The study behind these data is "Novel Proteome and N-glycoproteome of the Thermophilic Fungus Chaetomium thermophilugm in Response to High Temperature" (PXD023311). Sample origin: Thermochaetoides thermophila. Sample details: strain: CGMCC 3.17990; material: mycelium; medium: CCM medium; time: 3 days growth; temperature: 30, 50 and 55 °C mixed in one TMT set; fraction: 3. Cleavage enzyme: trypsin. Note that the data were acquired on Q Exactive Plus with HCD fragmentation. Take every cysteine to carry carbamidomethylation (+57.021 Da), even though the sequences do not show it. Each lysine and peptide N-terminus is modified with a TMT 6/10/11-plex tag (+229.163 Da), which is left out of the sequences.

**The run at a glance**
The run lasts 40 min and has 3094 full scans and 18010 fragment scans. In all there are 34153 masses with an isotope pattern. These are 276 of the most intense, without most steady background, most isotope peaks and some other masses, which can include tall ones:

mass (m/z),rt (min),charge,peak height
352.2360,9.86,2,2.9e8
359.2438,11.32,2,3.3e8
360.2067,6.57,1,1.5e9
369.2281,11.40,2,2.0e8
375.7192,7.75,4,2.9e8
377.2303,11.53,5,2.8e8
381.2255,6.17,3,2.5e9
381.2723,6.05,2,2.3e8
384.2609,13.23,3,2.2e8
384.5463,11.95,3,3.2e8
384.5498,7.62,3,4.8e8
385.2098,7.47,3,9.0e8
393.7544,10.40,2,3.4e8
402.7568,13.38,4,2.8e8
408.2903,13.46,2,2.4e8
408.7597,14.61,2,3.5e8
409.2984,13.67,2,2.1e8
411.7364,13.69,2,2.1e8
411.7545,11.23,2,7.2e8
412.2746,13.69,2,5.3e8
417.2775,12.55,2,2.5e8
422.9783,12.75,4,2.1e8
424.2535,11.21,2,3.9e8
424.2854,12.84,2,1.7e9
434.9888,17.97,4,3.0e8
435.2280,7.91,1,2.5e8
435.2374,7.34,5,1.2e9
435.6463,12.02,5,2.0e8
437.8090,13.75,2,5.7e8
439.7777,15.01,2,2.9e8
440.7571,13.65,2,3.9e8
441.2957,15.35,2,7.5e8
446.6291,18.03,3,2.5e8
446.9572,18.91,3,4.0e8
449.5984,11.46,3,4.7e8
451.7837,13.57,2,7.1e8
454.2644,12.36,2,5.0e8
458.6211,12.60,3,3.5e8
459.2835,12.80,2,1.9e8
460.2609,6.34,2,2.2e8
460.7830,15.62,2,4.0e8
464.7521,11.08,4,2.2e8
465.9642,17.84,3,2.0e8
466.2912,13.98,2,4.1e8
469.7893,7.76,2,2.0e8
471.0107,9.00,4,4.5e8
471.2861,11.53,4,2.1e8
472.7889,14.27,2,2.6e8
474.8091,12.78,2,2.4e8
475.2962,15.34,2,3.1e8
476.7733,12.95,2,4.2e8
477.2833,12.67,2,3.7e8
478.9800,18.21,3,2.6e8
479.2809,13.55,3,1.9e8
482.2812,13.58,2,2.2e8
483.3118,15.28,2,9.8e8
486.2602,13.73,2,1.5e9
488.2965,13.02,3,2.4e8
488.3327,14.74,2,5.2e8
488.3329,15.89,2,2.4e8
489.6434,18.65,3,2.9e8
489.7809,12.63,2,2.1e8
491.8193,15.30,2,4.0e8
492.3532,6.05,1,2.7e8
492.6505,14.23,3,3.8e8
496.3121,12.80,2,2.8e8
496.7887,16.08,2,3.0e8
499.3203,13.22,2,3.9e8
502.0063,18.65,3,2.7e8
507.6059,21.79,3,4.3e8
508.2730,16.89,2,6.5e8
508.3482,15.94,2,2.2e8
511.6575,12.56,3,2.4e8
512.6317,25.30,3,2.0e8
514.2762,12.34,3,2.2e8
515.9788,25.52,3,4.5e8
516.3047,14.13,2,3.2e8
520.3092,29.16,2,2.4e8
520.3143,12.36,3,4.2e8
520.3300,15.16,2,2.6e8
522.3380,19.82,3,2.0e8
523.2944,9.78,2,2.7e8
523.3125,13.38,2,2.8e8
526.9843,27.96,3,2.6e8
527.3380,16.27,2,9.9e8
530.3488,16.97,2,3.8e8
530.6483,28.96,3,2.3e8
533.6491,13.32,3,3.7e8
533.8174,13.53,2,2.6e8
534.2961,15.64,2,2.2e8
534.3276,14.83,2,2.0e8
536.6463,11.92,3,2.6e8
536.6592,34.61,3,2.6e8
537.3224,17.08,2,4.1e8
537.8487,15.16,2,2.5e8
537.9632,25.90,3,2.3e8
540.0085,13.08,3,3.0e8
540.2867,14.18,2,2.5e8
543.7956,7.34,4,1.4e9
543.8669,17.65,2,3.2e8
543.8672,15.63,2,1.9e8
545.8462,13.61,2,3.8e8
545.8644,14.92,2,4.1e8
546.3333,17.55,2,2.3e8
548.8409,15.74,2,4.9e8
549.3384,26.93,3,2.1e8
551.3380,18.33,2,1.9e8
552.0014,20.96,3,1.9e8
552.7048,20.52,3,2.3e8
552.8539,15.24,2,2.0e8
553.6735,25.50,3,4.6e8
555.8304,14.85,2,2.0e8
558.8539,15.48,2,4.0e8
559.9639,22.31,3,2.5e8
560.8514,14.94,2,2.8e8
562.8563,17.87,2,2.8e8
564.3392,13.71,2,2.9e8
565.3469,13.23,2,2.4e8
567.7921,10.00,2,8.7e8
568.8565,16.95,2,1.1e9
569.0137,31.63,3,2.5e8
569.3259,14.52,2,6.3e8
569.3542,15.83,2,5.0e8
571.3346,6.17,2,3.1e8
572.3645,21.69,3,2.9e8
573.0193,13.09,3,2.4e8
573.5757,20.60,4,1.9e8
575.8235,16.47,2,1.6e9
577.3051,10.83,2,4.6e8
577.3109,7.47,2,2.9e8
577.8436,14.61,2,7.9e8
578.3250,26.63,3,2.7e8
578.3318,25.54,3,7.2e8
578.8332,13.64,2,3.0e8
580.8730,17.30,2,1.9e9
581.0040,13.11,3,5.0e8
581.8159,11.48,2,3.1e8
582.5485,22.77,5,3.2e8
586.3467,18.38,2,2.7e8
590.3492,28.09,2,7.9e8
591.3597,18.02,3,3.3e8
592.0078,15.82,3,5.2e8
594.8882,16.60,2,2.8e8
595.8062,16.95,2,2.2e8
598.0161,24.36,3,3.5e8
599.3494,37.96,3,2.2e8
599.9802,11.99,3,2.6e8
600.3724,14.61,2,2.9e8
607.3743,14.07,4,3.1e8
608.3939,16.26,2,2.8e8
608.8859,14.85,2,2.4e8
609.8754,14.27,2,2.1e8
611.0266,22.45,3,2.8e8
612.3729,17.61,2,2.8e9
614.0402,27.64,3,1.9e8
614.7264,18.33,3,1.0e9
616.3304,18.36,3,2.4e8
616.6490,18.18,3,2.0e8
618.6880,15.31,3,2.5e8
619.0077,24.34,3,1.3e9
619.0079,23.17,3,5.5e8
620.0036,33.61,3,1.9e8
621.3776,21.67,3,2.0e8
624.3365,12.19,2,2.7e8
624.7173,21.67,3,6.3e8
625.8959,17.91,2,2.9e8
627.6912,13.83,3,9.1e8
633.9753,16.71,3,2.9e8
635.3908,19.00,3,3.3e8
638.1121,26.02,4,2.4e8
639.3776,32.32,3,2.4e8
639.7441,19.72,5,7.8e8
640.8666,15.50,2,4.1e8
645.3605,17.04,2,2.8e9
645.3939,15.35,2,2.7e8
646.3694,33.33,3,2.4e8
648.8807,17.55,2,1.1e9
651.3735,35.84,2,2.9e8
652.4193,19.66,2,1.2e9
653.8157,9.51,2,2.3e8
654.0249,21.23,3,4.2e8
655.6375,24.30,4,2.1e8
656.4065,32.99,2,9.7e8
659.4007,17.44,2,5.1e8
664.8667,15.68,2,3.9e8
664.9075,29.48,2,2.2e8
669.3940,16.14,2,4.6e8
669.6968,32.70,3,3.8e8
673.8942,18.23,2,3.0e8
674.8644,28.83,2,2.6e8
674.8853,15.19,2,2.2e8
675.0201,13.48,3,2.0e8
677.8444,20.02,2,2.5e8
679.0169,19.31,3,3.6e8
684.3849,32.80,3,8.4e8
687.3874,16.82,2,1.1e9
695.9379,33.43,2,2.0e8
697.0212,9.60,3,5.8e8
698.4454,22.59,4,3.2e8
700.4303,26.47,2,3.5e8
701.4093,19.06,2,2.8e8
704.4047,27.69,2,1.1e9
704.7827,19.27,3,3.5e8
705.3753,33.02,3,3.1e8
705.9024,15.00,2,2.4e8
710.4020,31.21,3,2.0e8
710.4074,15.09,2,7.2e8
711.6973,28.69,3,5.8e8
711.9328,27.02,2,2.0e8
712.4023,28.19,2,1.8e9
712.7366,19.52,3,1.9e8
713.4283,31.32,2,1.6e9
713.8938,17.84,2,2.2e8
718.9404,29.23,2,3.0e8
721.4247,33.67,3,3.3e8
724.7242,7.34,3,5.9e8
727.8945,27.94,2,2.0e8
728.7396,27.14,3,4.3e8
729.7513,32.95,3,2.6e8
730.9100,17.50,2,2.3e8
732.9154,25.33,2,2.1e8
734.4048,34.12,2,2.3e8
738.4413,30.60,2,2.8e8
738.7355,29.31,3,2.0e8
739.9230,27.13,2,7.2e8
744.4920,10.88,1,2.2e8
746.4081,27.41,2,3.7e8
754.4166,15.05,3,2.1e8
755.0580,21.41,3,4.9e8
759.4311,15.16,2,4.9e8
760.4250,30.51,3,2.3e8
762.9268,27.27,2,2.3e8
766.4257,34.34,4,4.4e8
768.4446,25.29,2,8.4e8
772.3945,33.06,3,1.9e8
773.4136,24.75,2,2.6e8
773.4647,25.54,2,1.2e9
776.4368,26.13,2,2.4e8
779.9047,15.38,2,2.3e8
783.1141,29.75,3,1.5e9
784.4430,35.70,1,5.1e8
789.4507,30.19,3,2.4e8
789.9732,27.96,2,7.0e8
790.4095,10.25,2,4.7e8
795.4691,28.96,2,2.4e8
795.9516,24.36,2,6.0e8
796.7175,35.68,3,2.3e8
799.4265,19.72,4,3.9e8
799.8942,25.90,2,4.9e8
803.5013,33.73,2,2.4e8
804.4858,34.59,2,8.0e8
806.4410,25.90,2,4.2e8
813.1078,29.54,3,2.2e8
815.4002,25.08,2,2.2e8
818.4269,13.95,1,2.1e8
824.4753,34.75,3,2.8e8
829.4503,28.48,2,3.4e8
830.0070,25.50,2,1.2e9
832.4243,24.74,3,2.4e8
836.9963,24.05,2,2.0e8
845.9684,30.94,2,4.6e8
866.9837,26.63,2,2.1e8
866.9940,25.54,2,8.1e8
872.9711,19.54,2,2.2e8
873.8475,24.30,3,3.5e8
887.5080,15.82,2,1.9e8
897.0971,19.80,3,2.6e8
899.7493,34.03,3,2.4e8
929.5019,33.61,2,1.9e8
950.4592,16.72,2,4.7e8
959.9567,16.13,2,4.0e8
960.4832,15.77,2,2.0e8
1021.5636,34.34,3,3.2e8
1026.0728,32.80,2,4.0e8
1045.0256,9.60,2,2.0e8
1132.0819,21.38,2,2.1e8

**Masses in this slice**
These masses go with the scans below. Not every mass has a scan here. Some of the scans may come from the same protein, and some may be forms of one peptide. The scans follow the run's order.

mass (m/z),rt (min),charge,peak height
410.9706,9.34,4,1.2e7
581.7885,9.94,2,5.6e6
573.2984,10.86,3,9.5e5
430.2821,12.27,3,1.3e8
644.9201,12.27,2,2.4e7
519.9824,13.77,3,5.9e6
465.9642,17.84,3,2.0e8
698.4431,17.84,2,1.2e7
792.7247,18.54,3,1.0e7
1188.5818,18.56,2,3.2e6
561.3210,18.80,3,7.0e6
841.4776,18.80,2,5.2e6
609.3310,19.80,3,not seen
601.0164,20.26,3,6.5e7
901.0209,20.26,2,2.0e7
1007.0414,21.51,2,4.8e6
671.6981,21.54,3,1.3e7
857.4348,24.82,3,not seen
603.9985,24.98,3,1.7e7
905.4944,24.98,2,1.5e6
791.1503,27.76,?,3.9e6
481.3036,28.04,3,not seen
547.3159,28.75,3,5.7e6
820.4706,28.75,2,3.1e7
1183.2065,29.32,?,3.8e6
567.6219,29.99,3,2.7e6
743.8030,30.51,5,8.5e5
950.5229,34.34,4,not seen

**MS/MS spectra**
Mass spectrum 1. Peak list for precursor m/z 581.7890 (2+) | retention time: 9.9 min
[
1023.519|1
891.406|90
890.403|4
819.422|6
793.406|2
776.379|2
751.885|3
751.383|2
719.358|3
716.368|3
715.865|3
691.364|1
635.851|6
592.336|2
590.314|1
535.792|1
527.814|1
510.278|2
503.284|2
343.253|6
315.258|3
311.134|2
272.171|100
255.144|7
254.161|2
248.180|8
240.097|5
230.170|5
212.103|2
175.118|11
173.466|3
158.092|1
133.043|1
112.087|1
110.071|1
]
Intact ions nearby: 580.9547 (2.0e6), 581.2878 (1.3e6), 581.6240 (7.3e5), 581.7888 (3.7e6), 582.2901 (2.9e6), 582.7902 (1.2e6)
Proposed peptide: ICSEGDPR (0.99)
From: non-specific serine/threonine protein kinase (CTHT_0044110, G0S907, Chaetomium thermophilum)
Fragment assignments:
112.087,imm R-NH3
133.043,imm C(cam)
158.092,y1-NH3
175.118,y1
230.170,tag ion
254.161,y2-H2O
255.144,y2-NH3
272.171,y2
315.258,a1
343.253,b1
503.284,b2
590.314,b3
691.364,a4
719.358,b4
776.379,b5
891.406,b6

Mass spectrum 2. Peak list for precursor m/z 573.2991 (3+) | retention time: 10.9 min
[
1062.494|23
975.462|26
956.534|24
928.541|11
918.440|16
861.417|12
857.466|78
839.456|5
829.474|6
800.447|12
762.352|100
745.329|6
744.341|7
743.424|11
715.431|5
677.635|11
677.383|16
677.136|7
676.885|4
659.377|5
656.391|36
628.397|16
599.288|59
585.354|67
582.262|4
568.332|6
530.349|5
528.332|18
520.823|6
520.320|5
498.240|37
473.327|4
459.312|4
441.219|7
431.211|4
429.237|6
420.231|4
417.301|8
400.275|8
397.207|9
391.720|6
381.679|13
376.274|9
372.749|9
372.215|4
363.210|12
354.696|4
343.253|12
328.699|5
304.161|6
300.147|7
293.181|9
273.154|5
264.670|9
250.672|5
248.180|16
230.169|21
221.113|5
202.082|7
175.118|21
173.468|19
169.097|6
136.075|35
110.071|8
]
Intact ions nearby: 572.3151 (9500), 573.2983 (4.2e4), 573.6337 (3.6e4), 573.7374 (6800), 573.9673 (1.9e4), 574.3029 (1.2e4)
Proposed peptide: IGQGASGGVYTGHER (0.99)
From: non-specific serine/threonine protein kinase (CTHT_0044110, G0S907, Chaetomium thermophilum)
Fragment assignments:
110.071,imm H
136.075,imm Y
175.118,y1
202.082,int. SGG
221.113,y3++
230.169,tag ion
300.147,y5++
304.161,y2
343.253,b1
381.679,y6++
400.275,b2
431.211,y7++
441.219,y3
498.240,y4
528.332,b3
568.332,b4-NH3
582.262,y5-NH3
585.354,b4
599.288,y5
628.397,a5
656.391,b5
715.431,a6
743.424,b6
744.341,y6-H2O
745.329,y6-NH3
762.352,y6
800.447,b7
829.474,a8
839.456,b8-H2O
857.466,b8
861.417,y7
918.440,y8
928.541,a9
956.534,b9
975.462,y9
1062.494,y10

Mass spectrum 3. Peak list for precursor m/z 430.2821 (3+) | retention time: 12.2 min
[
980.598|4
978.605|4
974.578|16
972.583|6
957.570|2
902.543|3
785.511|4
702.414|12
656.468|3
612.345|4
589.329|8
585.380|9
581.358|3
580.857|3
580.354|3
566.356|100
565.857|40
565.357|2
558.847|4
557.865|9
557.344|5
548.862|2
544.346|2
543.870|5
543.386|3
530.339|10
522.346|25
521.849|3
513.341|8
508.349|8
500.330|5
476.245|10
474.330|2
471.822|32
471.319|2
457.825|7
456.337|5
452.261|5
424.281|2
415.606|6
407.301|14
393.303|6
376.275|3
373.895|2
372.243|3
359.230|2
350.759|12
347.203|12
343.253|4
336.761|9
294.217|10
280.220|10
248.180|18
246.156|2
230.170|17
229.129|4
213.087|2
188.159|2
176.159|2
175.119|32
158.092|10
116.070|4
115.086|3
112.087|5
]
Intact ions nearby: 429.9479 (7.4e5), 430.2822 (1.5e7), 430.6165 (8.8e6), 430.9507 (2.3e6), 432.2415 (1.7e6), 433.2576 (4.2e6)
Proposed peptide: KLIETAR (0.99)
From: D-xylose 1-dehydrogenase (NADP(+), D-xylono-1,5-lactone-forming) (CTHT_0008410, G0S017, Chaetomium thermophilum)
Fragment assignments:
112.087,imm R-NH3
158.092,y1-NH3
175.119,y1
229.129,y2-NH3
230.170,tag ion
246.156,y2
294.217,b1++
347.203,y3
350.759,b2++
407.301,b3++
424.281,prec-H2O+++
471.822,b4++
476.245,y4
513.341,b5-H2O++
522.346,b5++
548.862,b6-H2O++
557.865,b6++
589.329,y5
702.414,y6

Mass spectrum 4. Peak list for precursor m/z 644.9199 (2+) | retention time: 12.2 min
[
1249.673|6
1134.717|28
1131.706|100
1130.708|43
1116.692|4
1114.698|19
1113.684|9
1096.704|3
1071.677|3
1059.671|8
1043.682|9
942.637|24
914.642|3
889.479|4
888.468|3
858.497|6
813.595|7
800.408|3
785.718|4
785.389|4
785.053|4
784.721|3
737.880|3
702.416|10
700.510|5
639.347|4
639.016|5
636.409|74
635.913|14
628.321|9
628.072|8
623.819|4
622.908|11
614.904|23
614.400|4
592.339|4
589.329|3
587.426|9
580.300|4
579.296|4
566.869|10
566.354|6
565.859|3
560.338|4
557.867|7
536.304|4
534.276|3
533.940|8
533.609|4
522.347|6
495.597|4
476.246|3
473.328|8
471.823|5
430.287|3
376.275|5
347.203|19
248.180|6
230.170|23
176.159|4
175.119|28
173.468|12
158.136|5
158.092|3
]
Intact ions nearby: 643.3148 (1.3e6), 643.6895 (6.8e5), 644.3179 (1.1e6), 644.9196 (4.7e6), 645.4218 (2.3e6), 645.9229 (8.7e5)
The same neutral mass as scan 3, in a different charge state and at about the same time. Recurring here: that scan's b4++, b5++, b6++, y1, y3, y4, y5 and y6.
Proposed peptide: KLIETAR (0.99)
From: D-xylose 1-dehydrogenase (NADP(+), D-xylono-1,5-lactone-forming) (CTHT_0008410, G0S017, Chaetomium thermophilum)
Fragment assignments:
158.092,y1-NH3
175.119,y1
230.170,tag ion
347.203,y3
471.823,b4++
476.246,y4
522.347,b5++
557.867,b6++
587.426,b1
589.329,y5
635.913,prec-H2O++
636.409,prec-NH3++
700.510,b2
702.416,y6
813.595,b3
914.642,a4
942.637,b4
1043.682,b5
1096.704,b6-H2O

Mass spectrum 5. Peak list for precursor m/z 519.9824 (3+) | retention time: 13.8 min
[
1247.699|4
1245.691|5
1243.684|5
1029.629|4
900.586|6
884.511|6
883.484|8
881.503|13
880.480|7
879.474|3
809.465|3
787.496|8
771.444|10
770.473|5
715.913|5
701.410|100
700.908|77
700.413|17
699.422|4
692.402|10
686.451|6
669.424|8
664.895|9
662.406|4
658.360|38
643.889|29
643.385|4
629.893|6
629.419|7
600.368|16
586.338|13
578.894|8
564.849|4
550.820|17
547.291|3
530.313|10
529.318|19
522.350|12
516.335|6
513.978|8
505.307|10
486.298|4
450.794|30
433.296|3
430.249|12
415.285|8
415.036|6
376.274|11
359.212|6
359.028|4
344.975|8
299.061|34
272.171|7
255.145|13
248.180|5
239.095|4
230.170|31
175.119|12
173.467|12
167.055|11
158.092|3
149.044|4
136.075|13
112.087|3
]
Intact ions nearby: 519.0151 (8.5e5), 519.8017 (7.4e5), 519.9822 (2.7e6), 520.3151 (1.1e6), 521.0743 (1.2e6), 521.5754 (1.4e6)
Proposed peptide: EAVELTGKPR (0.99)
From: Uncharacterized protein (CTHT_0023310, G0S4S0, Chaetomium thermophilum)
Fragment assignments:
112.087,imm R-NH3
158.092,y1-NH3
175.119,y1
230.170,tag ion
255.145,y2-NH3
272.171,y2
359.212,b1
430.249,b2
450.794,y6++
513.978,prec-H2O+++
516.335,int. TGK
529.318,b3
564.849,y8++
600.368,y9++
629.419,int. LTGK
643.889,b8++
658.360,b4
669.424,y4-NH3
686.451,y4
770.473,y5-NH3
771.444,b5
787.496,y5
900.586,y6
1029.629,y7

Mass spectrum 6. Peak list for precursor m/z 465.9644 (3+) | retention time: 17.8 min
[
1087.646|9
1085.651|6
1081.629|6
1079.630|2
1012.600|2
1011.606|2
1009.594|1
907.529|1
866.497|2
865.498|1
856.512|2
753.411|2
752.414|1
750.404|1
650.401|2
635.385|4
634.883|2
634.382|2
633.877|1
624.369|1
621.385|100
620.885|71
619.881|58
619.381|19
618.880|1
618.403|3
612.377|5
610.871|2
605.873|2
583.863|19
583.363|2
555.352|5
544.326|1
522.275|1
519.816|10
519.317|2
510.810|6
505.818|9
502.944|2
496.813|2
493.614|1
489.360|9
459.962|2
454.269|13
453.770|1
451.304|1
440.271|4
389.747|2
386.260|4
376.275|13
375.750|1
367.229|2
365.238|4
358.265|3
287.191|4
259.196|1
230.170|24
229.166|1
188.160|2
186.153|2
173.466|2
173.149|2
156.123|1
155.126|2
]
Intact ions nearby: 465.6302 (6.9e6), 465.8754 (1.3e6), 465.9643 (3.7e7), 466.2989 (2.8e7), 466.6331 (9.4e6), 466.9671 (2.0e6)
Proposed peptide: GVIHRDIK (0.35)
From: non-specific serine/threonine protein kinase (CTHT_0044110, G0S907, Chaetomium thermophilum), if the peptide is right
Fragment assignments:
230.170,tag ion
259.196,a1
287.191,b1
358.265,a2
376.275,y1
386.260,b2
440.271,y5-H2O++
454.269,b6++
459.962,prec-H2O+++
489.360,y2
496.813,y6-H2O++
505.818,y6++
510.810,b7++
555.352,y7++
907.529,b6

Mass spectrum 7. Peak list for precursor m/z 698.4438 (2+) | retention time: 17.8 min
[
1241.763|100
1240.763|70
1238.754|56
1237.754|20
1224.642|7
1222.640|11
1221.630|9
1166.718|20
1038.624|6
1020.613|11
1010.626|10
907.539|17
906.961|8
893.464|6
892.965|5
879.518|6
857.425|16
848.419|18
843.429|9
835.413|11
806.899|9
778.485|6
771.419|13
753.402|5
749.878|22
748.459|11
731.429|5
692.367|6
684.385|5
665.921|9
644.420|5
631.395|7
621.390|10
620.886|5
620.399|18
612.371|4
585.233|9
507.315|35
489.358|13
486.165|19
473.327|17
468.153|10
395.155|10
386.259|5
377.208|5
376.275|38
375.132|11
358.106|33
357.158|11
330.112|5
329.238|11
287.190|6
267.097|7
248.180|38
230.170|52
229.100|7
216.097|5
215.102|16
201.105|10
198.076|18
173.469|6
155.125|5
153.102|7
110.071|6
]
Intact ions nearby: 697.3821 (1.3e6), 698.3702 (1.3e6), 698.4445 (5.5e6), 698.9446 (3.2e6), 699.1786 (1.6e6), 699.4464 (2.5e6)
Proposed peptide: GVIHRDIK (0.30)
From: non-specific serine/threonine protein kinase (CTHT_0044110, G0S907, Chaetomium thermophilum), if the peptide is right
Fragment assignments:
110.071,imm H
230.170,tag ion
287.190,b1
376.275,y1
386.259,b2
489.358,y2
1010.626,y6
1020.613,b7

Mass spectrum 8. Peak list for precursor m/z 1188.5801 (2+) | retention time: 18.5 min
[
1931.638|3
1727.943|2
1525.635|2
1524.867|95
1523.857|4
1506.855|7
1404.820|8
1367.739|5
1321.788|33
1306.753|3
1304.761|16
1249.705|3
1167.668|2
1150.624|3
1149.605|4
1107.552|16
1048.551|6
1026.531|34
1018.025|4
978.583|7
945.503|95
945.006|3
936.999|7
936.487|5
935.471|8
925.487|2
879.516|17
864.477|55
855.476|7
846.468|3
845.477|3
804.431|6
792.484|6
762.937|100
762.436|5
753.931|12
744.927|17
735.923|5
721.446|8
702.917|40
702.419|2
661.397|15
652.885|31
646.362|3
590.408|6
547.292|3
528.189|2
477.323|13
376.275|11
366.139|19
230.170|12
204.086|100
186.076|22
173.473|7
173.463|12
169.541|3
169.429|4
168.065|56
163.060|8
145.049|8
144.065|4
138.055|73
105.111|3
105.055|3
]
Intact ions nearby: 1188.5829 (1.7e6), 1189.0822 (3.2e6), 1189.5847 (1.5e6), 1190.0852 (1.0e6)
Proposed peptide: N(+1054.37)VSAMITK (0.90)
From: Ser/thr protein phosphatase family-like protein (CTHT_0008110, G0RZY9, Chaetomium thermophilum)
Fragment assignments:
138.055,oxonium HexNAc fragment
144.065,oxonium HexNAc fragment
168.065,oxonium HexNAc-2H2O
186.076,oxonium HexNAc-H2O
204.086,oxonium HexNAc
230.170,tag ion
366.139,oxonium HexHexNAc
376.275,y1
477.323,y2
528.189,oxonium Hex2HexNAc
590.408,y3
661.397,Y0++
721.446,y4
762.937,Y1++
792.484,y5
845.477,b6
864.477,Y2++
879.516,y6
945.503,Y3++
978.583,y7
1026.531,Y4++
1107.552,Y5++
1321.788,Y0
1524.867,Y1
1727.943,Y2

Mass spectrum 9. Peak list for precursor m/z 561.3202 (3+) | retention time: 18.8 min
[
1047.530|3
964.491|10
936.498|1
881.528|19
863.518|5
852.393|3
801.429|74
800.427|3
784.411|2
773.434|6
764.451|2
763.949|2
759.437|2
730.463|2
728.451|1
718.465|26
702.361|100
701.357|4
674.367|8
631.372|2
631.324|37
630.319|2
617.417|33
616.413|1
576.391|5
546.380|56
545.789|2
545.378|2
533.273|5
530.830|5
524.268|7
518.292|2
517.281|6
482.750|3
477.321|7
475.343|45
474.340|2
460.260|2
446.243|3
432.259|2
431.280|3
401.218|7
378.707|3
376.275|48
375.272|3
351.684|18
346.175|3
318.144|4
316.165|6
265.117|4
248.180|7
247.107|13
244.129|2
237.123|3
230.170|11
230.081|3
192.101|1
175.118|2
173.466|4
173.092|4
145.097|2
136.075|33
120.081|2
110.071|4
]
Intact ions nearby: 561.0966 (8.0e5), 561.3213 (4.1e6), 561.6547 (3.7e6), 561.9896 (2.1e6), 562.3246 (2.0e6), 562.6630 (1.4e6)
Proposed peptide: SEANAVYTAAVK (0.99)
From: von Willebrand domain-containing protein (CTHT_0003900, G0RZR5, Chaetomium thermophilum)
Fragment assignments:
136.075,imm Y
145.097,int. TA-CO
173.092,int. TA
230.170,tag ion
237.123,int. YT-CO
244.129,int. TAA
247.107,int. YT-H2O
265.117,int. YT
376.275,y1
432.259,y6-H2O++
446.243,b2
475.343,y2
517.281,b3
546.380,y3
617.417,y4
631.324,b4
674.367,a5
702.361,b5
718.465,y5
773.434,a6
801.429,b6
863.518,y6-H2O
881.528,y6
936.498,a7
964.491,b7
1047.530,b8-H2O

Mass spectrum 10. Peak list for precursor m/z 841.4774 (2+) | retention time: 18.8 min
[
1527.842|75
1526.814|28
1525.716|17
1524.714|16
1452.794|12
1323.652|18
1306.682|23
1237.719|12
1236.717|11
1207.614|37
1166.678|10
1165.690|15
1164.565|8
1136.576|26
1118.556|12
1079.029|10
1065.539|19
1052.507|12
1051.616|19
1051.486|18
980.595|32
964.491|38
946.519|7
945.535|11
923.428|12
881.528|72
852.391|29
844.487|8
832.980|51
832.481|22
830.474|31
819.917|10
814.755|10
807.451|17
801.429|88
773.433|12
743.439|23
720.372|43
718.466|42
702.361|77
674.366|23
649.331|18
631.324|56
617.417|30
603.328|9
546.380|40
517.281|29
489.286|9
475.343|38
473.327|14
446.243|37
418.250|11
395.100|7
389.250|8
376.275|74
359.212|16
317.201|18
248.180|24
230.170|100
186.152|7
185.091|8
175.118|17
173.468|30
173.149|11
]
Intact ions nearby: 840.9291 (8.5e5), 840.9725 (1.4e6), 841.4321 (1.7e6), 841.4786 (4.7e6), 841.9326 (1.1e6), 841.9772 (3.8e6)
Same neutral mass as scan 9, in a different charge state and at about the same time. Recurring here: that scan's b6, b7, y1, y2, y3, y4, y5 and y6.
Proposed peptide: SEANAVYTAAVK (0.99)
From: von Willebrand domain-containing protein (CTHT_0003900, G0RZR5, Chaetomium thermophilum)
Fragment assignments:
230.170,tag ion
317.201,b1
376.275,y1
418.250,a2
446.243,b2
475.343,y2
489.286,a3
517.281,b3
546.380,y3
603.328,a4
617.417,y4
631.324,b4
674.366,a5
702.361,b5
718.466,y5
773.433,a6
801.429,b6
881.528,y6
964.491,b7
980.595,y7
1065.539,b8
1118.556,b9-H2O
1136.576,b9
1207.614,b10
1236.717,y10
1237.719,y10 isotope
1306.682,b11

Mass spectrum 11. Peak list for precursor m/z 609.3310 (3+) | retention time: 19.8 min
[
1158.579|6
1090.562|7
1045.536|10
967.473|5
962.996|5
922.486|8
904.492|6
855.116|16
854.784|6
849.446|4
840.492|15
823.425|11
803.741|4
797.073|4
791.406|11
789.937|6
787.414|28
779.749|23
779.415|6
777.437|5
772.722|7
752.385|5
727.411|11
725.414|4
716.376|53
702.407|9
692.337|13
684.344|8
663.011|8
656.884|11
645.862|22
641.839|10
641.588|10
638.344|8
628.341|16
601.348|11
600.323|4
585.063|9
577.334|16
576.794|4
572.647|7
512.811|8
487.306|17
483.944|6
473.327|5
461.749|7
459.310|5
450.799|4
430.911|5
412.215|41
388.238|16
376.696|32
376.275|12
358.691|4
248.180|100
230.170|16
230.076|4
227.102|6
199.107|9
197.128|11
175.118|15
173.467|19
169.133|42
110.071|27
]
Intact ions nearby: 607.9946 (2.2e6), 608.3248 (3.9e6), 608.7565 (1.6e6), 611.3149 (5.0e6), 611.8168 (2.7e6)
Proposed peptide: HDGVNAVLVGEAIM(+15.99)R (0.99)
From: Multifunctional tryptophan biosynthesis protein (CTHT_0070860, G0SFH6, Chaetomium thermophilum)
Fragment assignments:
110.071,imm H
175.118,y1
230.170,tag ion
376.696,b5++
412.215,b6++
461.749,b7++
628.341,y6-CH4SO
638.344,b4
692.337,y6
727.411,y7-CH4SO
752.385,b5
791.406,y7
823.425,b6
840.492,y8-CH4SO
904.492,y8
922.486,b7

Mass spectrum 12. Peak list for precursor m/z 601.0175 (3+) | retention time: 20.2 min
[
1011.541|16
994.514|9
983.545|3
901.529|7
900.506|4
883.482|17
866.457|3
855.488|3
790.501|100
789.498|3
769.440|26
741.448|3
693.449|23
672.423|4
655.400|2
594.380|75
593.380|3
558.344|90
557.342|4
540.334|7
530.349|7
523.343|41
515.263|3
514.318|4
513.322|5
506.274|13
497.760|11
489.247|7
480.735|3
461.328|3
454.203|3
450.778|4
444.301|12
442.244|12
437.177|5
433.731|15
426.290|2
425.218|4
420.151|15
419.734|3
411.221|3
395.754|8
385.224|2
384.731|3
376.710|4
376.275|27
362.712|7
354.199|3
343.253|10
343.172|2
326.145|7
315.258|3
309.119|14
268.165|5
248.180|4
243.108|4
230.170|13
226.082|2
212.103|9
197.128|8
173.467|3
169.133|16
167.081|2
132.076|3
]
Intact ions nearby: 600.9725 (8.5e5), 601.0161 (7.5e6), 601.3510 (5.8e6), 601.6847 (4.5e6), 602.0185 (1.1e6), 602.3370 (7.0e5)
Proposed peptide: ITNPNNQPVAFK (0.99)
From: Putative VAMP-associated protein (CTHT_0063680, G0SEG6, Chaetomium thermophilum)
Fragment assignments:
169.133,int. PV-CO
197.128,int. PV
212.103,int. NP
230.170,tag ion
243.108,int. NQ
268.165,int. PVA
315.258,a1
326.145,int. NPN
343.253,b1
376.275,y1
395.754,y5++
426.290,b2-H2O
444.301,b2
454.203,int. PNNQ
523.343,y2
530.349,a3
540.334,b3-H2O
558.344,b3
594.380,y3
655.400,b4
693.449,y4
741.448,a5
769.440,b5
790.501,y5
855.488,a6
866.457,b6-NH3
883.482,b6
901.529,y6-NH3
983.545,a7
994.514,b7-NH3
1011.541,b7

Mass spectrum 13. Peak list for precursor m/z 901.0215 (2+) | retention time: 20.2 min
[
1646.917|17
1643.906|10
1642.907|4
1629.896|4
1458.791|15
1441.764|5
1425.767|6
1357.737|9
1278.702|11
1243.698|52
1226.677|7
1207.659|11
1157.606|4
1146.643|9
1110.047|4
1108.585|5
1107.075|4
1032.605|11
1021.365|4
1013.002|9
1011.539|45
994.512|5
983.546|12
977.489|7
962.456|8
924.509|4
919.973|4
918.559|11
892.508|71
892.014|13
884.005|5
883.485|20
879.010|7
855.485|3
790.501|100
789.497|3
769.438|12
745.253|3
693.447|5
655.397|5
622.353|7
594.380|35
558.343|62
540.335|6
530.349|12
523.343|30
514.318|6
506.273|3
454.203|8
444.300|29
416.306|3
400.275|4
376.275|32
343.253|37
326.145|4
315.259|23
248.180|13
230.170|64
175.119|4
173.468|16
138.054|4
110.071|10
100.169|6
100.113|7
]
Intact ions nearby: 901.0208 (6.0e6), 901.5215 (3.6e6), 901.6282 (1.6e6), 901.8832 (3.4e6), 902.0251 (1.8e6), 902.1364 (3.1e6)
The same neutral mass as scan 12, at another charge and at about the same time. The peaks in common include scan 12's b5, b6, b7, y1, y2, y3, y4 and y5.
Proposed peptide: ITNPNNQPVAFK (0.99)
From: Putative VAMP-associated protein (CTHT_0063680, G0SEG6, Chaetomium thermophilum)
Fragment assignments:
230.170,tag ion
315.259,a1
326.145,int. NPN
343.253,b1
376.275,y1
416.306,a2
444.300,b2
454.203,int. PNNQ
523.343,y2
530.349,a3
540.335,b3-H2O
558.343,b3
594.380,y3
622.353,y9++
655.397,b4
693.447,y4
769.438,b5
790.501,y5
855.485,a6
883.485,b6
892.014,prec-H2O++
892.508,prec-NH3++
918.559,y6
983.546,a7
994.512,b7-NH3
1011.539,b7
1032.605,y7
1108.585,b8
1146.643,y8
1207.659,b9
1226.677,y9-NH3
1243.698,y9
1278.702,b10
1357.737,y10
1425.767,b11
1441.764,y11-NH3
1458.791,y11

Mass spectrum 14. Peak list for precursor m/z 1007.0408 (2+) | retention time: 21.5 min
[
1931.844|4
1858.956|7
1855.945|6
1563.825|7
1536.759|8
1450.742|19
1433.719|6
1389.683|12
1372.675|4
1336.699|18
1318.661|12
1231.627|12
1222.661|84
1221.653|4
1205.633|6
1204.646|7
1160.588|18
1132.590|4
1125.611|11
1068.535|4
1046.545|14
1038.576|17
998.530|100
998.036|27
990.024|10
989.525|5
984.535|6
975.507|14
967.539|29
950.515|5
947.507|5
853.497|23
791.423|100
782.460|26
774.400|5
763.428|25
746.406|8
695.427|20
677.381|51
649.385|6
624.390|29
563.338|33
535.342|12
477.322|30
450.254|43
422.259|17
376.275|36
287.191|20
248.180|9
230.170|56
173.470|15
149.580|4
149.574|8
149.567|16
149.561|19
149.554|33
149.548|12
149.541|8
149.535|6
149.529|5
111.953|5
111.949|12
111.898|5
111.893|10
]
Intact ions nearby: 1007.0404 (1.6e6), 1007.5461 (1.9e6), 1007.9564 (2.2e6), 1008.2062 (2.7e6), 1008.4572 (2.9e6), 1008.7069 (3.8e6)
Proposed peptide: GYLNNPSANASAFTK (0.99)
From: Coenzyme A synthetase-like protein (CTHT_0063670, G0SEG5, Chaetomium thermophilum)
Fragment assignments:
230.170,tag ion
287.191,b1
376.275,y1
422.259,a2
450.254,b2
477.322,y2
535.342,a3
563.338,b3
624.390,y3
649.385,a4
677.381,b4
695.427,y4
763.428,a5
774.400,b5-NH3
782.460,y5
791.423,b5
853.497,y6
947.507,a7
950.515,y7-NH3
967.539,y7
975.507,b7
998.036,prec-H2O++
998.530,prec-NH3++
1038.576,y8
1046.545,b8
1125.611,y9
1132.590,a9
1160.588,b9
1204.646,y10-H2O
1205.633,y10-NH3
1222.661,y10
1231.627,b10
1318.661,b11
1336.699,y11
1372.675,b12-NH3
1389.683,b12
1433.719,y12-NH3
1450.742,y12
1536.759,b13
1563.825,y13

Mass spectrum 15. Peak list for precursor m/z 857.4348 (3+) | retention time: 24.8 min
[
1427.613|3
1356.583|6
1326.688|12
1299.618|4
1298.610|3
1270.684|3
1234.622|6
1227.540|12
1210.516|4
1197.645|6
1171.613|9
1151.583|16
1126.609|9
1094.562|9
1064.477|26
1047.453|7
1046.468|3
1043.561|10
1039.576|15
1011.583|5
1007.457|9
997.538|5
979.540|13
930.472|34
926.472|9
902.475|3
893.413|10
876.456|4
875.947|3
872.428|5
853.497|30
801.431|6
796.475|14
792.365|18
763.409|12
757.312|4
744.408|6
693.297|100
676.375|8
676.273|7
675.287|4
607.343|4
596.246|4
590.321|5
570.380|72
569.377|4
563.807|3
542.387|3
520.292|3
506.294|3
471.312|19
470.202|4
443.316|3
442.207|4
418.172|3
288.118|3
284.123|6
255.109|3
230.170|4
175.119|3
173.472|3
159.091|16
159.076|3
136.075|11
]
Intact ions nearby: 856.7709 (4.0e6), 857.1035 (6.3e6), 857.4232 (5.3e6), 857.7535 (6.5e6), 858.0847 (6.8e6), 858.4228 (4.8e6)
Proposed peptide: IQGSEGEIQVM(+15.99)GPAYSPLQYR as its M+2 isotope (0.99)
From: D-xylose 1-dehydrogenase (NADP(+), D-xylono-1,5-lactone-forming) (CTHT_0008410, G0S017, Chaetomium thermophilum)
Fragment assignments:
136.075,imm Y
175.119,y1
230.170,tag ion
443.316,a2
471.312,b2
676.375,y5
744.408,b5
763.409,y6
801.431,b6
902.475,a7
926.472,y7
930.472,b7
1043.561,b8
1094.562,y9
1151.583,y10
1171.613,b9
1234.622,y11-CH4SO
1270.684,b10
1298.610,y11
1299.618,y11 isotope

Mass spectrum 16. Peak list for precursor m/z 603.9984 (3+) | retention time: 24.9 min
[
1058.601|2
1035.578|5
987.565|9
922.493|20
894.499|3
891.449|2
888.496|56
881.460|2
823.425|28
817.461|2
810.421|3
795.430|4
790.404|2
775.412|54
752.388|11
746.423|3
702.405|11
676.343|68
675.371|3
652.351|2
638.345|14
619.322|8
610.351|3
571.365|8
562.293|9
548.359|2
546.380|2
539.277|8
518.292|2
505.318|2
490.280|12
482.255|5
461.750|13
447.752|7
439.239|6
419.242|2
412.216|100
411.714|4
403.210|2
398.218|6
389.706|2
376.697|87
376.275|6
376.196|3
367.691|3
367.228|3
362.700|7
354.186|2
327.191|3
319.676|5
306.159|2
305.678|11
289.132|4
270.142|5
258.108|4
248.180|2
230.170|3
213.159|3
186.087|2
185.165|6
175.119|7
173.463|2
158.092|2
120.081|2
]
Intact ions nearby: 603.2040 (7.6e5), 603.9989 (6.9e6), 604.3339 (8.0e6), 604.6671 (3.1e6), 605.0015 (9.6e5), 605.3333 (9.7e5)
Against scan 11, this peptide measures about 16.00 Da lighter. Shared peaks include that scan's b4, b5, b5++, b6, b6++, b7, b7++ and y1. Moved by the same mass: that scan's y6 to 676.343, y7 to 775.412, y8 to 888.496.
Proposed peptide: HDGVNAVLVGEAIMR (0.99)
From: Multifunctional tryptophan biosynthesis protein (CTHT_0070860, G0SFH6, Chaetomium thermophilum)
Fragment assignments:
158.092,y1-NH3
175.119,y1
185.165,int. VL-CO
186.087,int. NA
213.159,int. VL
230.170,tag ion
258.108,int. GEA
270.142,b3++
289.132,y2-NH3
306.159,y2
319.676,b4++
367.228,b1
367.691,b5-H2O++
376.697,b5++
403.210,b6-H2O++
412.216,b6++
419.242,y3
461.750,b7++
482.255,b2
490.280,y4
518.292,b8++
539.277,b3
610.351,a4
619.322,y5
638.345,b4
676.343,y6
752.388,b5
775.412,y7
795.430,a6
823.425,b6
888.496,y8
894.499,a7
922.493,b7
987.565,y9
1035.578,b8
1058.601,y10

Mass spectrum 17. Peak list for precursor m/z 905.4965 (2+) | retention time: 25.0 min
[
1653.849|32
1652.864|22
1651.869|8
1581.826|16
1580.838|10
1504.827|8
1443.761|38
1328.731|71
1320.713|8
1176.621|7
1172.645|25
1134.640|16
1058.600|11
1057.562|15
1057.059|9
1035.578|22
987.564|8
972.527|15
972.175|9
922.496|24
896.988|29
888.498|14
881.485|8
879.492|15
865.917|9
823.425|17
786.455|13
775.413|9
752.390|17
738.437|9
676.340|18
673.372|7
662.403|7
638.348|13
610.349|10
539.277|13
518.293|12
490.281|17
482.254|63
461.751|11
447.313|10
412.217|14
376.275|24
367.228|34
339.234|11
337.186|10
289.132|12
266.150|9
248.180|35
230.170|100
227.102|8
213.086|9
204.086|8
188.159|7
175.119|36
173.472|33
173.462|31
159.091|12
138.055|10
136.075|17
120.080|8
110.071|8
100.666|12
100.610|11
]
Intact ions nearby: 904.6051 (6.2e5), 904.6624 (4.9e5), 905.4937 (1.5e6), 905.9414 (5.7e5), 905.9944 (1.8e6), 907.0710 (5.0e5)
The same neutral mass as scan 16, in a different charge state and at about the same time. The peaks in common include that scan's b8++, y1, y4, y6, y7, y8, y9 and y10.
Proposed peptide: HDGVNAVLVGEAIMR (0.99)
From: Multifunctional tryptophan biosynthesis protein (CTHT_0070860, G0SFH6, Chaetomium thermophilum)
Fragment assignments:
110.071,imm H
175.119,y1
230.170,tag ion
289.132,y2-NH3
339.234,a1
367.228,b1
461.751,b7++
482.254,b2
490.281,y4
518.293,b8++
539.277,b3
610.349,a4
638.348,b4
676.340,y6
752.390,b5
775.413,y7
823.425,b6
888.498,y8
896.988,prec-NH3++
922.496,b7
987.564,y9
1035.578,b8
1058.600,y10
1134.640,b9
1172.645,y11
1320.713,b11
1328.731,y13
1443.761,y14
1504.827,b13

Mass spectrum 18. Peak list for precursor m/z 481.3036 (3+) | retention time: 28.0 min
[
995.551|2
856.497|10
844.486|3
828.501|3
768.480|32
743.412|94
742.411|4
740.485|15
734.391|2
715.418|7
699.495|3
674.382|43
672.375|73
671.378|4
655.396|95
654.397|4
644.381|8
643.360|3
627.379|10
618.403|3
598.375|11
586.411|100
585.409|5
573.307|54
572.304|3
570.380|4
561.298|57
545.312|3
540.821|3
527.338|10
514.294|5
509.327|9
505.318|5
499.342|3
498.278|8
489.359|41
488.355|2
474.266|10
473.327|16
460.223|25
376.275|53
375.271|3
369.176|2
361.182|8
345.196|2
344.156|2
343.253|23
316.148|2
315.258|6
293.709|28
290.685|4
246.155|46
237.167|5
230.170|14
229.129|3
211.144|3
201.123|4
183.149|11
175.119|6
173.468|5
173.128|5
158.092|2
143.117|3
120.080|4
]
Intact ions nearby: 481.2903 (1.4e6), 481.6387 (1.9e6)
Proposed peptide: DDLVALPLK (0.99)
From: 60S ribosomal export protein NMD3 (NMD3, G0S488, Chaetomium thermophilum)
Fragment assignments:
183.149,int. LP-CO
211.144,int. LP
230.170,tag ion
293.709,y3++
345.196,b1
376.275,y1
460.223,b2
489.359,y2
545.312,a3
573.307,b3
586.411,y3
644.381,a4
672.375,b4
699.495,y4
715.418,a5
743.412,b5
828.501,a6
856.497,b6

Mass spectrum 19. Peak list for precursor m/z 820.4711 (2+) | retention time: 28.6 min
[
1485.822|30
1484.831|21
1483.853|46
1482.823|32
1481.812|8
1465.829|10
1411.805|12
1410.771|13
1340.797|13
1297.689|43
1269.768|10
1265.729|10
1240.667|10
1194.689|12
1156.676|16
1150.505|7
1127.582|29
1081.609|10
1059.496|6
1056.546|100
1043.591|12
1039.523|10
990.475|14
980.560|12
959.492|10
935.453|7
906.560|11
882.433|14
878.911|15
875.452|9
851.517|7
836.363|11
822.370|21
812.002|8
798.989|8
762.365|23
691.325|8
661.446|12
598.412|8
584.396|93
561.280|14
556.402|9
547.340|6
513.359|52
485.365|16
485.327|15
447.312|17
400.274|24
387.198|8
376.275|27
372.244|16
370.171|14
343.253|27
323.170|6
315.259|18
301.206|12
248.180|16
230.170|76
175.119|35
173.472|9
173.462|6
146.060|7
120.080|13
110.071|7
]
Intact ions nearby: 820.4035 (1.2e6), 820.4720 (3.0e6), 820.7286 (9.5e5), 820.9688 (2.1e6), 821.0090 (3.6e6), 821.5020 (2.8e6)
Proposed peptide: LGLAPPQISFPDR (0.99)
From: Multifunctional tryptophan biosynthesis protein (CTHT_0070860, G0SFH6, Chaetomium thermophilum)
Fragment assignments:
120.080,imm F
175.119,y1
230.170,tag ion
315.259,a1
323.170,int. PPQ
343.253,b1
370.171,y3-NH3
387.198,y3
400.274,b2
485.365,a3
513.359,b3
556.402,a4
584.396,b4
906.560,b7
959.492,y8
1039.523,y9-NH3
1056.546,y9
1127.582,y10
1240.667,y11
1297.689,y12
1465.829,b12

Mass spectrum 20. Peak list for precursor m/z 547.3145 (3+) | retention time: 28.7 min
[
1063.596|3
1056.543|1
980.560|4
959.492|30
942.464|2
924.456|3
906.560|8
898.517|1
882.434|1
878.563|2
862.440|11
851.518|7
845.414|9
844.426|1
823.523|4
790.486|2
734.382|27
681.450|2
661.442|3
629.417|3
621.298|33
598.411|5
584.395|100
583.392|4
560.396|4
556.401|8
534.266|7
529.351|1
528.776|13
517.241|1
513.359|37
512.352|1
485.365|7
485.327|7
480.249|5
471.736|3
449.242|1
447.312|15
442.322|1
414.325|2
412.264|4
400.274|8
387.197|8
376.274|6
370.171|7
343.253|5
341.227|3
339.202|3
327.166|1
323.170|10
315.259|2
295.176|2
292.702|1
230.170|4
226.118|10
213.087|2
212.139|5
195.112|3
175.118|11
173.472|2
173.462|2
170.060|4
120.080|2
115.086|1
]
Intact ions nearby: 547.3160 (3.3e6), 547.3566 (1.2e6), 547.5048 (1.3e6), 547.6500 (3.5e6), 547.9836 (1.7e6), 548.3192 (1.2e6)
Same neutral mass as scan 19, at another charge and at about the same time. Shared peaks include that scan's b2, b3, b4, b7, y1, y3, y8 and y9.
Proposed peptide: LGLAPPQISFPDR (0.99)
From: Multifunctional tryptophan biosynthesis protein (CTHT_0070860, G0SFH6, Chaetomium thermophilum)
Fragment assignments:
120.080,imm F
175.118,y1
195.112,int. PP
213.087,int. PD
226.118,int. PQ
230.170,tag ion
315.259,a1
323.170,int. PPQ
339.202,int. PQI
343.253,b1
370.171,y3-NH3
387.197,y3
400.274,b2
471.736,y8-NH3++
480.249,y8++
485.365,a3
513.359,b3
517.241,y4-NH3
528.776,y9++
534.266,y4
556.401,a4
584.395,b4
621.298,y5
681.450,b5
734.382,y6
844.426,y7-H2O
845.414,y7-NH3
862.440,y7
878.563,a7
906.560,b7
942.464,y8-NH3
959.492,y8
1056.543,y9

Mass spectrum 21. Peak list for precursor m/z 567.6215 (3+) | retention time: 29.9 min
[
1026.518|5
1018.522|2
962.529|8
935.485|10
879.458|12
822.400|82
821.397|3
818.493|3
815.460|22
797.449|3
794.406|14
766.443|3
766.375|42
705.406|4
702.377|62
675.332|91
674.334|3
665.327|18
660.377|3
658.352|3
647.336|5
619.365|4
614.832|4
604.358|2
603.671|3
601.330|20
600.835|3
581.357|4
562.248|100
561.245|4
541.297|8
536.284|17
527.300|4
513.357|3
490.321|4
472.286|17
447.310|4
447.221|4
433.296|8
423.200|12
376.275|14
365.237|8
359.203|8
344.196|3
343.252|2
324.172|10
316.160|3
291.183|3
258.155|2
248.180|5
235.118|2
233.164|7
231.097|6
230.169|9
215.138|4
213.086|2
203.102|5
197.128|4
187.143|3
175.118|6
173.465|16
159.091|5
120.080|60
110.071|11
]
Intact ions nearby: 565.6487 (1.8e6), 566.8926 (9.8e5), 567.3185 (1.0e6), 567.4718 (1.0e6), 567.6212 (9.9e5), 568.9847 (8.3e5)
Proposed peptide: GCDIFITELTM(+15.99)R (0.99)
From: Core Histone H2A/H2B/H3 domain-containing protein (CTHT_0022520, G0S4E4, Chaetomium thermophilum)
Fragment assignments:
120.080,imm F
175.118,y1
187.143,int. IT-CO
197.128,int. IT-H2O
203.102,int. TE-CO
213.086,int. TE-H2O
215.138,int. IT
230.169,tag ion
231.097,int. TE
258.155,y2-CH4SO
359.203,y3-CH4SO
423.200,y3
447.221,b2
472.286,y4-CH4SO
536.284,y4
562.248,b3
601.330,y5-CH4SO
647.336,a4
665.327,y5
675.332,b4
702.377,y6-CH4SO
766.375,y6
794.406,a5
815.460,y7-CH4SO
822.400,b5
879.458,y7
935.485,b6
962.529,y8-CH4SO
1018.522,b7-H2O
1026.518,y8

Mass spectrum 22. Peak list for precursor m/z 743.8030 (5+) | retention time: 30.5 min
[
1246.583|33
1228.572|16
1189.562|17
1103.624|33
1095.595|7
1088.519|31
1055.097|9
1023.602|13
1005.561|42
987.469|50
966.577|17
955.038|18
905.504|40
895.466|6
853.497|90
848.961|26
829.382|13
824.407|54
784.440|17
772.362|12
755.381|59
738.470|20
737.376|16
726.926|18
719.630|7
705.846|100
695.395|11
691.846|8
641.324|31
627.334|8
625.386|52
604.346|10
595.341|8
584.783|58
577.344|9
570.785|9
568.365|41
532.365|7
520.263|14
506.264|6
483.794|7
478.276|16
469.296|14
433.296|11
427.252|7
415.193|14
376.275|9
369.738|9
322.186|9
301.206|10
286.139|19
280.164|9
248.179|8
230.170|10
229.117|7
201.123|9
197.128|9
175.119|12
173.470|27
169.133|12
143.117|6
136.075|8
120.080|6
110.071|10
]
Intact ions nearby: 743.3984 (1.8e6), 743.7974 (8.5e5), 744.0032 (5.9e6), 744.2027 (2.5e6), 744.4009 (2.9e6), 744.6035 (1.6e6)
Proposed peptide: GTCSHGPLELEVPVTVLEDKGETIHQLAAR (0.99)
From: von Willebrand domain-containing protein (CTHT_0003900, G0RZR5, Chaetomium thermophilum)
Fragment assignments:
110.071,imm H
169.133,int. VP-CO
175.119,y1
197.128,int. VP
201.123,int. VT
229.117,int. EV
230.170,tag ion
415.193,b6++
520.263,b8++
584.783,b9++
641.324,b10++
695.395,y6
705.846,b11++
726.926,y11++
755.381,b12++
772.362,b5
784.440,y12++
829.382,b6
848.961,y13++
905.504,y14++
955.038,y15++
1005.561,y16++
1055.097,y17++
1095.595,y10
1103.624,y18++

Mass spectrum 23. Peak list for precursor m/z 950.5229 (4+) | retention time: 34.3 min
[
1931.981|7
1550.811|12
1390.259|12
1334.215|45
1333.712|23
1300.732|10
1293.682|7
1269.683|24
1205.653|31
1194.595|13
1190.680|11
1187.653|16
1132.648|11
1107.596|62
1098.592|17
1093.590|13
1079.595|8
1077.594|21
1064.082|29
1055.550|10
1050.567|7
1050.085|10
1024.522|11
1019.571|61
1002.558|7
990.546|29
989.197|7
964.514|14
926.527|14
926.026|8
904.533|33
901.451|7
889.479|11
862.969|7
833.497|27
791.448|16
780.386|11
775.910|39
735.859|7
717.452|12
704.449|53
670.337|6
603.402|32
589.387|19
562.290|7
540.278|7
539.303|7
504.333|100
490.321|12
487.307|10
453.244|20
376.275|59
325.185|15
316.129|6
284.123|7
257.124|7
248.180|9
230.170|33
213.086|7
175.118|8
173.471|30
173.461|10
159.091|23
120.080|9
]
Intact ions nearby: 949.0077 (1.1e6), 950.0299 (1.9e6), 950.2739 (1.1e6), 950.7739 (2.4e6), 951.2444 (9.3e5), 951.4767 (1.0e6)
Proposed peptide: FLVQSCIITSDKEFSPVQQIWETVQK as its M+1 isotope (0.99)
From: Putative VAMP-associated protein (CTHT_0063680, G0SEG6, Chaetomium thermophilum)
Fragment assignments:
120.080,imm F
159.091,imm W
230.170,tag ion
257.124,int. QQ
316.129,int. WE
325.185,int. PVQ
376.275,y1
453.244,int. PVQQ
487.307,y2-NH3
490.321,b2
504.333,y2
589.387,b3
603.402,y3
704.449,y4
717.452,b4
833.497,y5
926.026,b12++
926.527,b12++ isotope
964.514,b6
990.546,b13++
1019.571,y6
1064.082,b14++
1077.594,b7
1098.592,b15-H2O++
1107.596,b15++
1132.648,y7
1190.680,b8
1205.653,b17++
1269.683,b18++
1333.712,b19++
1334.215,b19++ isotope
1390.259,b20++

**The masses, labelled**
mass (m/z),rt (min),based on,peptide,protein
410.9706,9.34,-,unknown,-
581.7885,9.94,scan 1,ICSEGDPR,non-specific serine/threonine protein kinase (G0S907)
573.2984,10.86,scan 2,IGQGASGGVYTGHER,non-specific serine/threonine protein kinase (G0S907)
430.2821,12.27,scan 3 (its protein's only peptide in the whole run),KLIETAR,"D-xylose 1-dehydrogenase (NADP(+), D-xylono-1,5-lactone-forming) (G0S017) (rests on one peptide)"
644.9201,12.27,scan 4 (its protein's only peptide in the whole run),KLIETAR,"D-xylose 1-dehydrogenase (NADP(+), D-xylono-1,5-lactone-forming) (G0S017) (rests on one peptide)"
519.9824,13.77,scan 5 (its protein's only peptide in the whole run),EAVELTGKPR,Uncharacterized protein (G0S4S0) (rests on one peptide)
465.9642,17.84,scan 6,GVIHRDIK (only a guess),"non-specific serine/threonine protein kinase (G0S907), if the peptide is right"
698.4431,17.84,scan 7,GVIHRDIK (only a guess),"non-specific serine/threonine protein kinase (G0S907), if the peptide is right"
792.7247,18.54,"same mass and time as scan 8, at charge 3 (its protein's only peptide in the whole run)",N(+1054.37)VSAMITK,Ser/thr protein phosphatase family-like protein (G0RZY9) (rests on one peptide)
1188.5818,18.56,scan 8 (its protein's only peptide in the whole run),N(+1054.37)VSAMITK,Ser/thr protein phosphatase family-like protein (G0RZY9) (rests on one peptide)
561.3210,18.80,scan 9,SEANAVYTAAVK,von Willebrand domain-containing protein (G0RZR5)
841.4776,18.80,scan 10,SEANAVYTAAVK,von Willebrand domain-containing protein (G0RZR5)
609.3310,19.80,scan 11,HDGVNAVLVGEAIM(+15.99)R,Multifunctional tryptophan biosynthesis protein (G0SFH6)
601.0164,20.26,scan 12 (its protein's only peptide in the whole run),ITNPNNQPVAFK,Putative VAMP-associated protein (G0SEG6) (rests on one peptide)
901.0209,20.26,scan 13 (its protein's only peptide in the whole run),ITNPNNQPVAFK,Putative VAMP-associated protein (G0SEG6) (rests on one peptide)
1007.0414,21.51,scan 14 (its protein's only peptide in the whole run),GYLNNPSANASAFTK,Coenzyme A synthetase-like protein (G0SEG5) (rests on one peptide)
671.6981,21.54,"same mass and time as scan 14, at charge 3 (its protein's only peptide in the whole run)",GYLNNPSANASAFTK,Coenzyme A synthetase-like protein (G0SEG5) (rests on one peptide)
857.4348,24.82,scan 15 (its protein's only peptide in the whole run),IQGSEGEIQVM(+15.99)GPAYSPLQYR as its M+2 isotope,"D-xylose 1-dehydrogenase (NADP(+), D-xylono-1,5-lactone-forming) (G0S017) (rests on one peptide)"
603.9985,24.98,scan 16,HDGVNAVLVGEAIMR,Multifunctional tryptophan biosynthesis protein (G0SFH6)
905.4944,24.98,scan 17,HDGVNAVLVGEAIMR,Multifunctional tryptophan biosynthesis protein (G0SFH6)
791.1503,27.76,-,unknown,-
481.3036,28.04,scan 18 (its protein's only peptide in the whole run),DDLVALPLK,NMD3 (rests on one peptide)
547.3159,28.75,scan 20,LGLAPPQISFPDR,Multifunctional tryptophan biosynthesis protein (G0SFH6)
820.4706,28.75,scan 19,LGLAPPQISFPDR,Multifunctional tryptophan biosynthesis protein (G0SFH6)
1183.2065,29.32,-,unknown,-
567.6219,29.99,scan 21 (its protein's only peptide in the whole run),GCDIFITELTM(+15.99)R,Core Histone H2A/H2B/H3 domain-containing protein (G0S4E4) (rests on one peptide)
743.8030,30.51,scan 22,GTCSHGPLELEVPVTVLEDKGETIHQLAAR,von Willebrand domain-containing protein (G0RZR5)
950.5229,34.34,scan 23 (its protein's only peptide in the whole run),FLVQSCIITSDKEFSPVQQIWETVQK as its M+1 isotope,Putative VAMP-associated protein (G0SEG6) (rests on one peptide)

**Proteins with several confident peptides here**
- Scans 1 and 2: 2 peptides of non-specific serine/threonine protein kinase (CTHT_0044110, G0S907, Chaetomium thermophilum). These scans cover residues 746-753 and 762-776 of its 1037 residues. Scans 6 and 7 may belong here too.
- Scans 3, 4 and 15: 2 peptides of D-xylose 1-dehydrogenase (NADP(+), D-xylono-1,5-lactone-forming) (CTHT_0008410, G0S017, Chaetomium thermophilum). These scans cover residues 122-128 and 278-298 of its 391 residues.
- Scans 9, 10 and 22: 2 peptides of von Willebrand domain-containing protein (CTHT_0003900, G0RZR5, Chaetomium thermophilum). These scans cover residues 99-110 and 604-633 of its 988 residues.
- Scans 11, 16, 17, 19 and 20: 2 peptides of Multifunctional tryptophan biosynthesis protein (CTHT_0070860, G0SFH6, Chaetomium thermophilum). These scans cover residues 278-290 and 484-498 of its 775 residues.
- Scans 12, 13 and 23: 2 peptides of Putative VAMP-associated protein (CTHT_0063680, G0SEG6, Chaetomium thermophilum). These scans cover residues 26-37 and 84-109 of its 285 residues.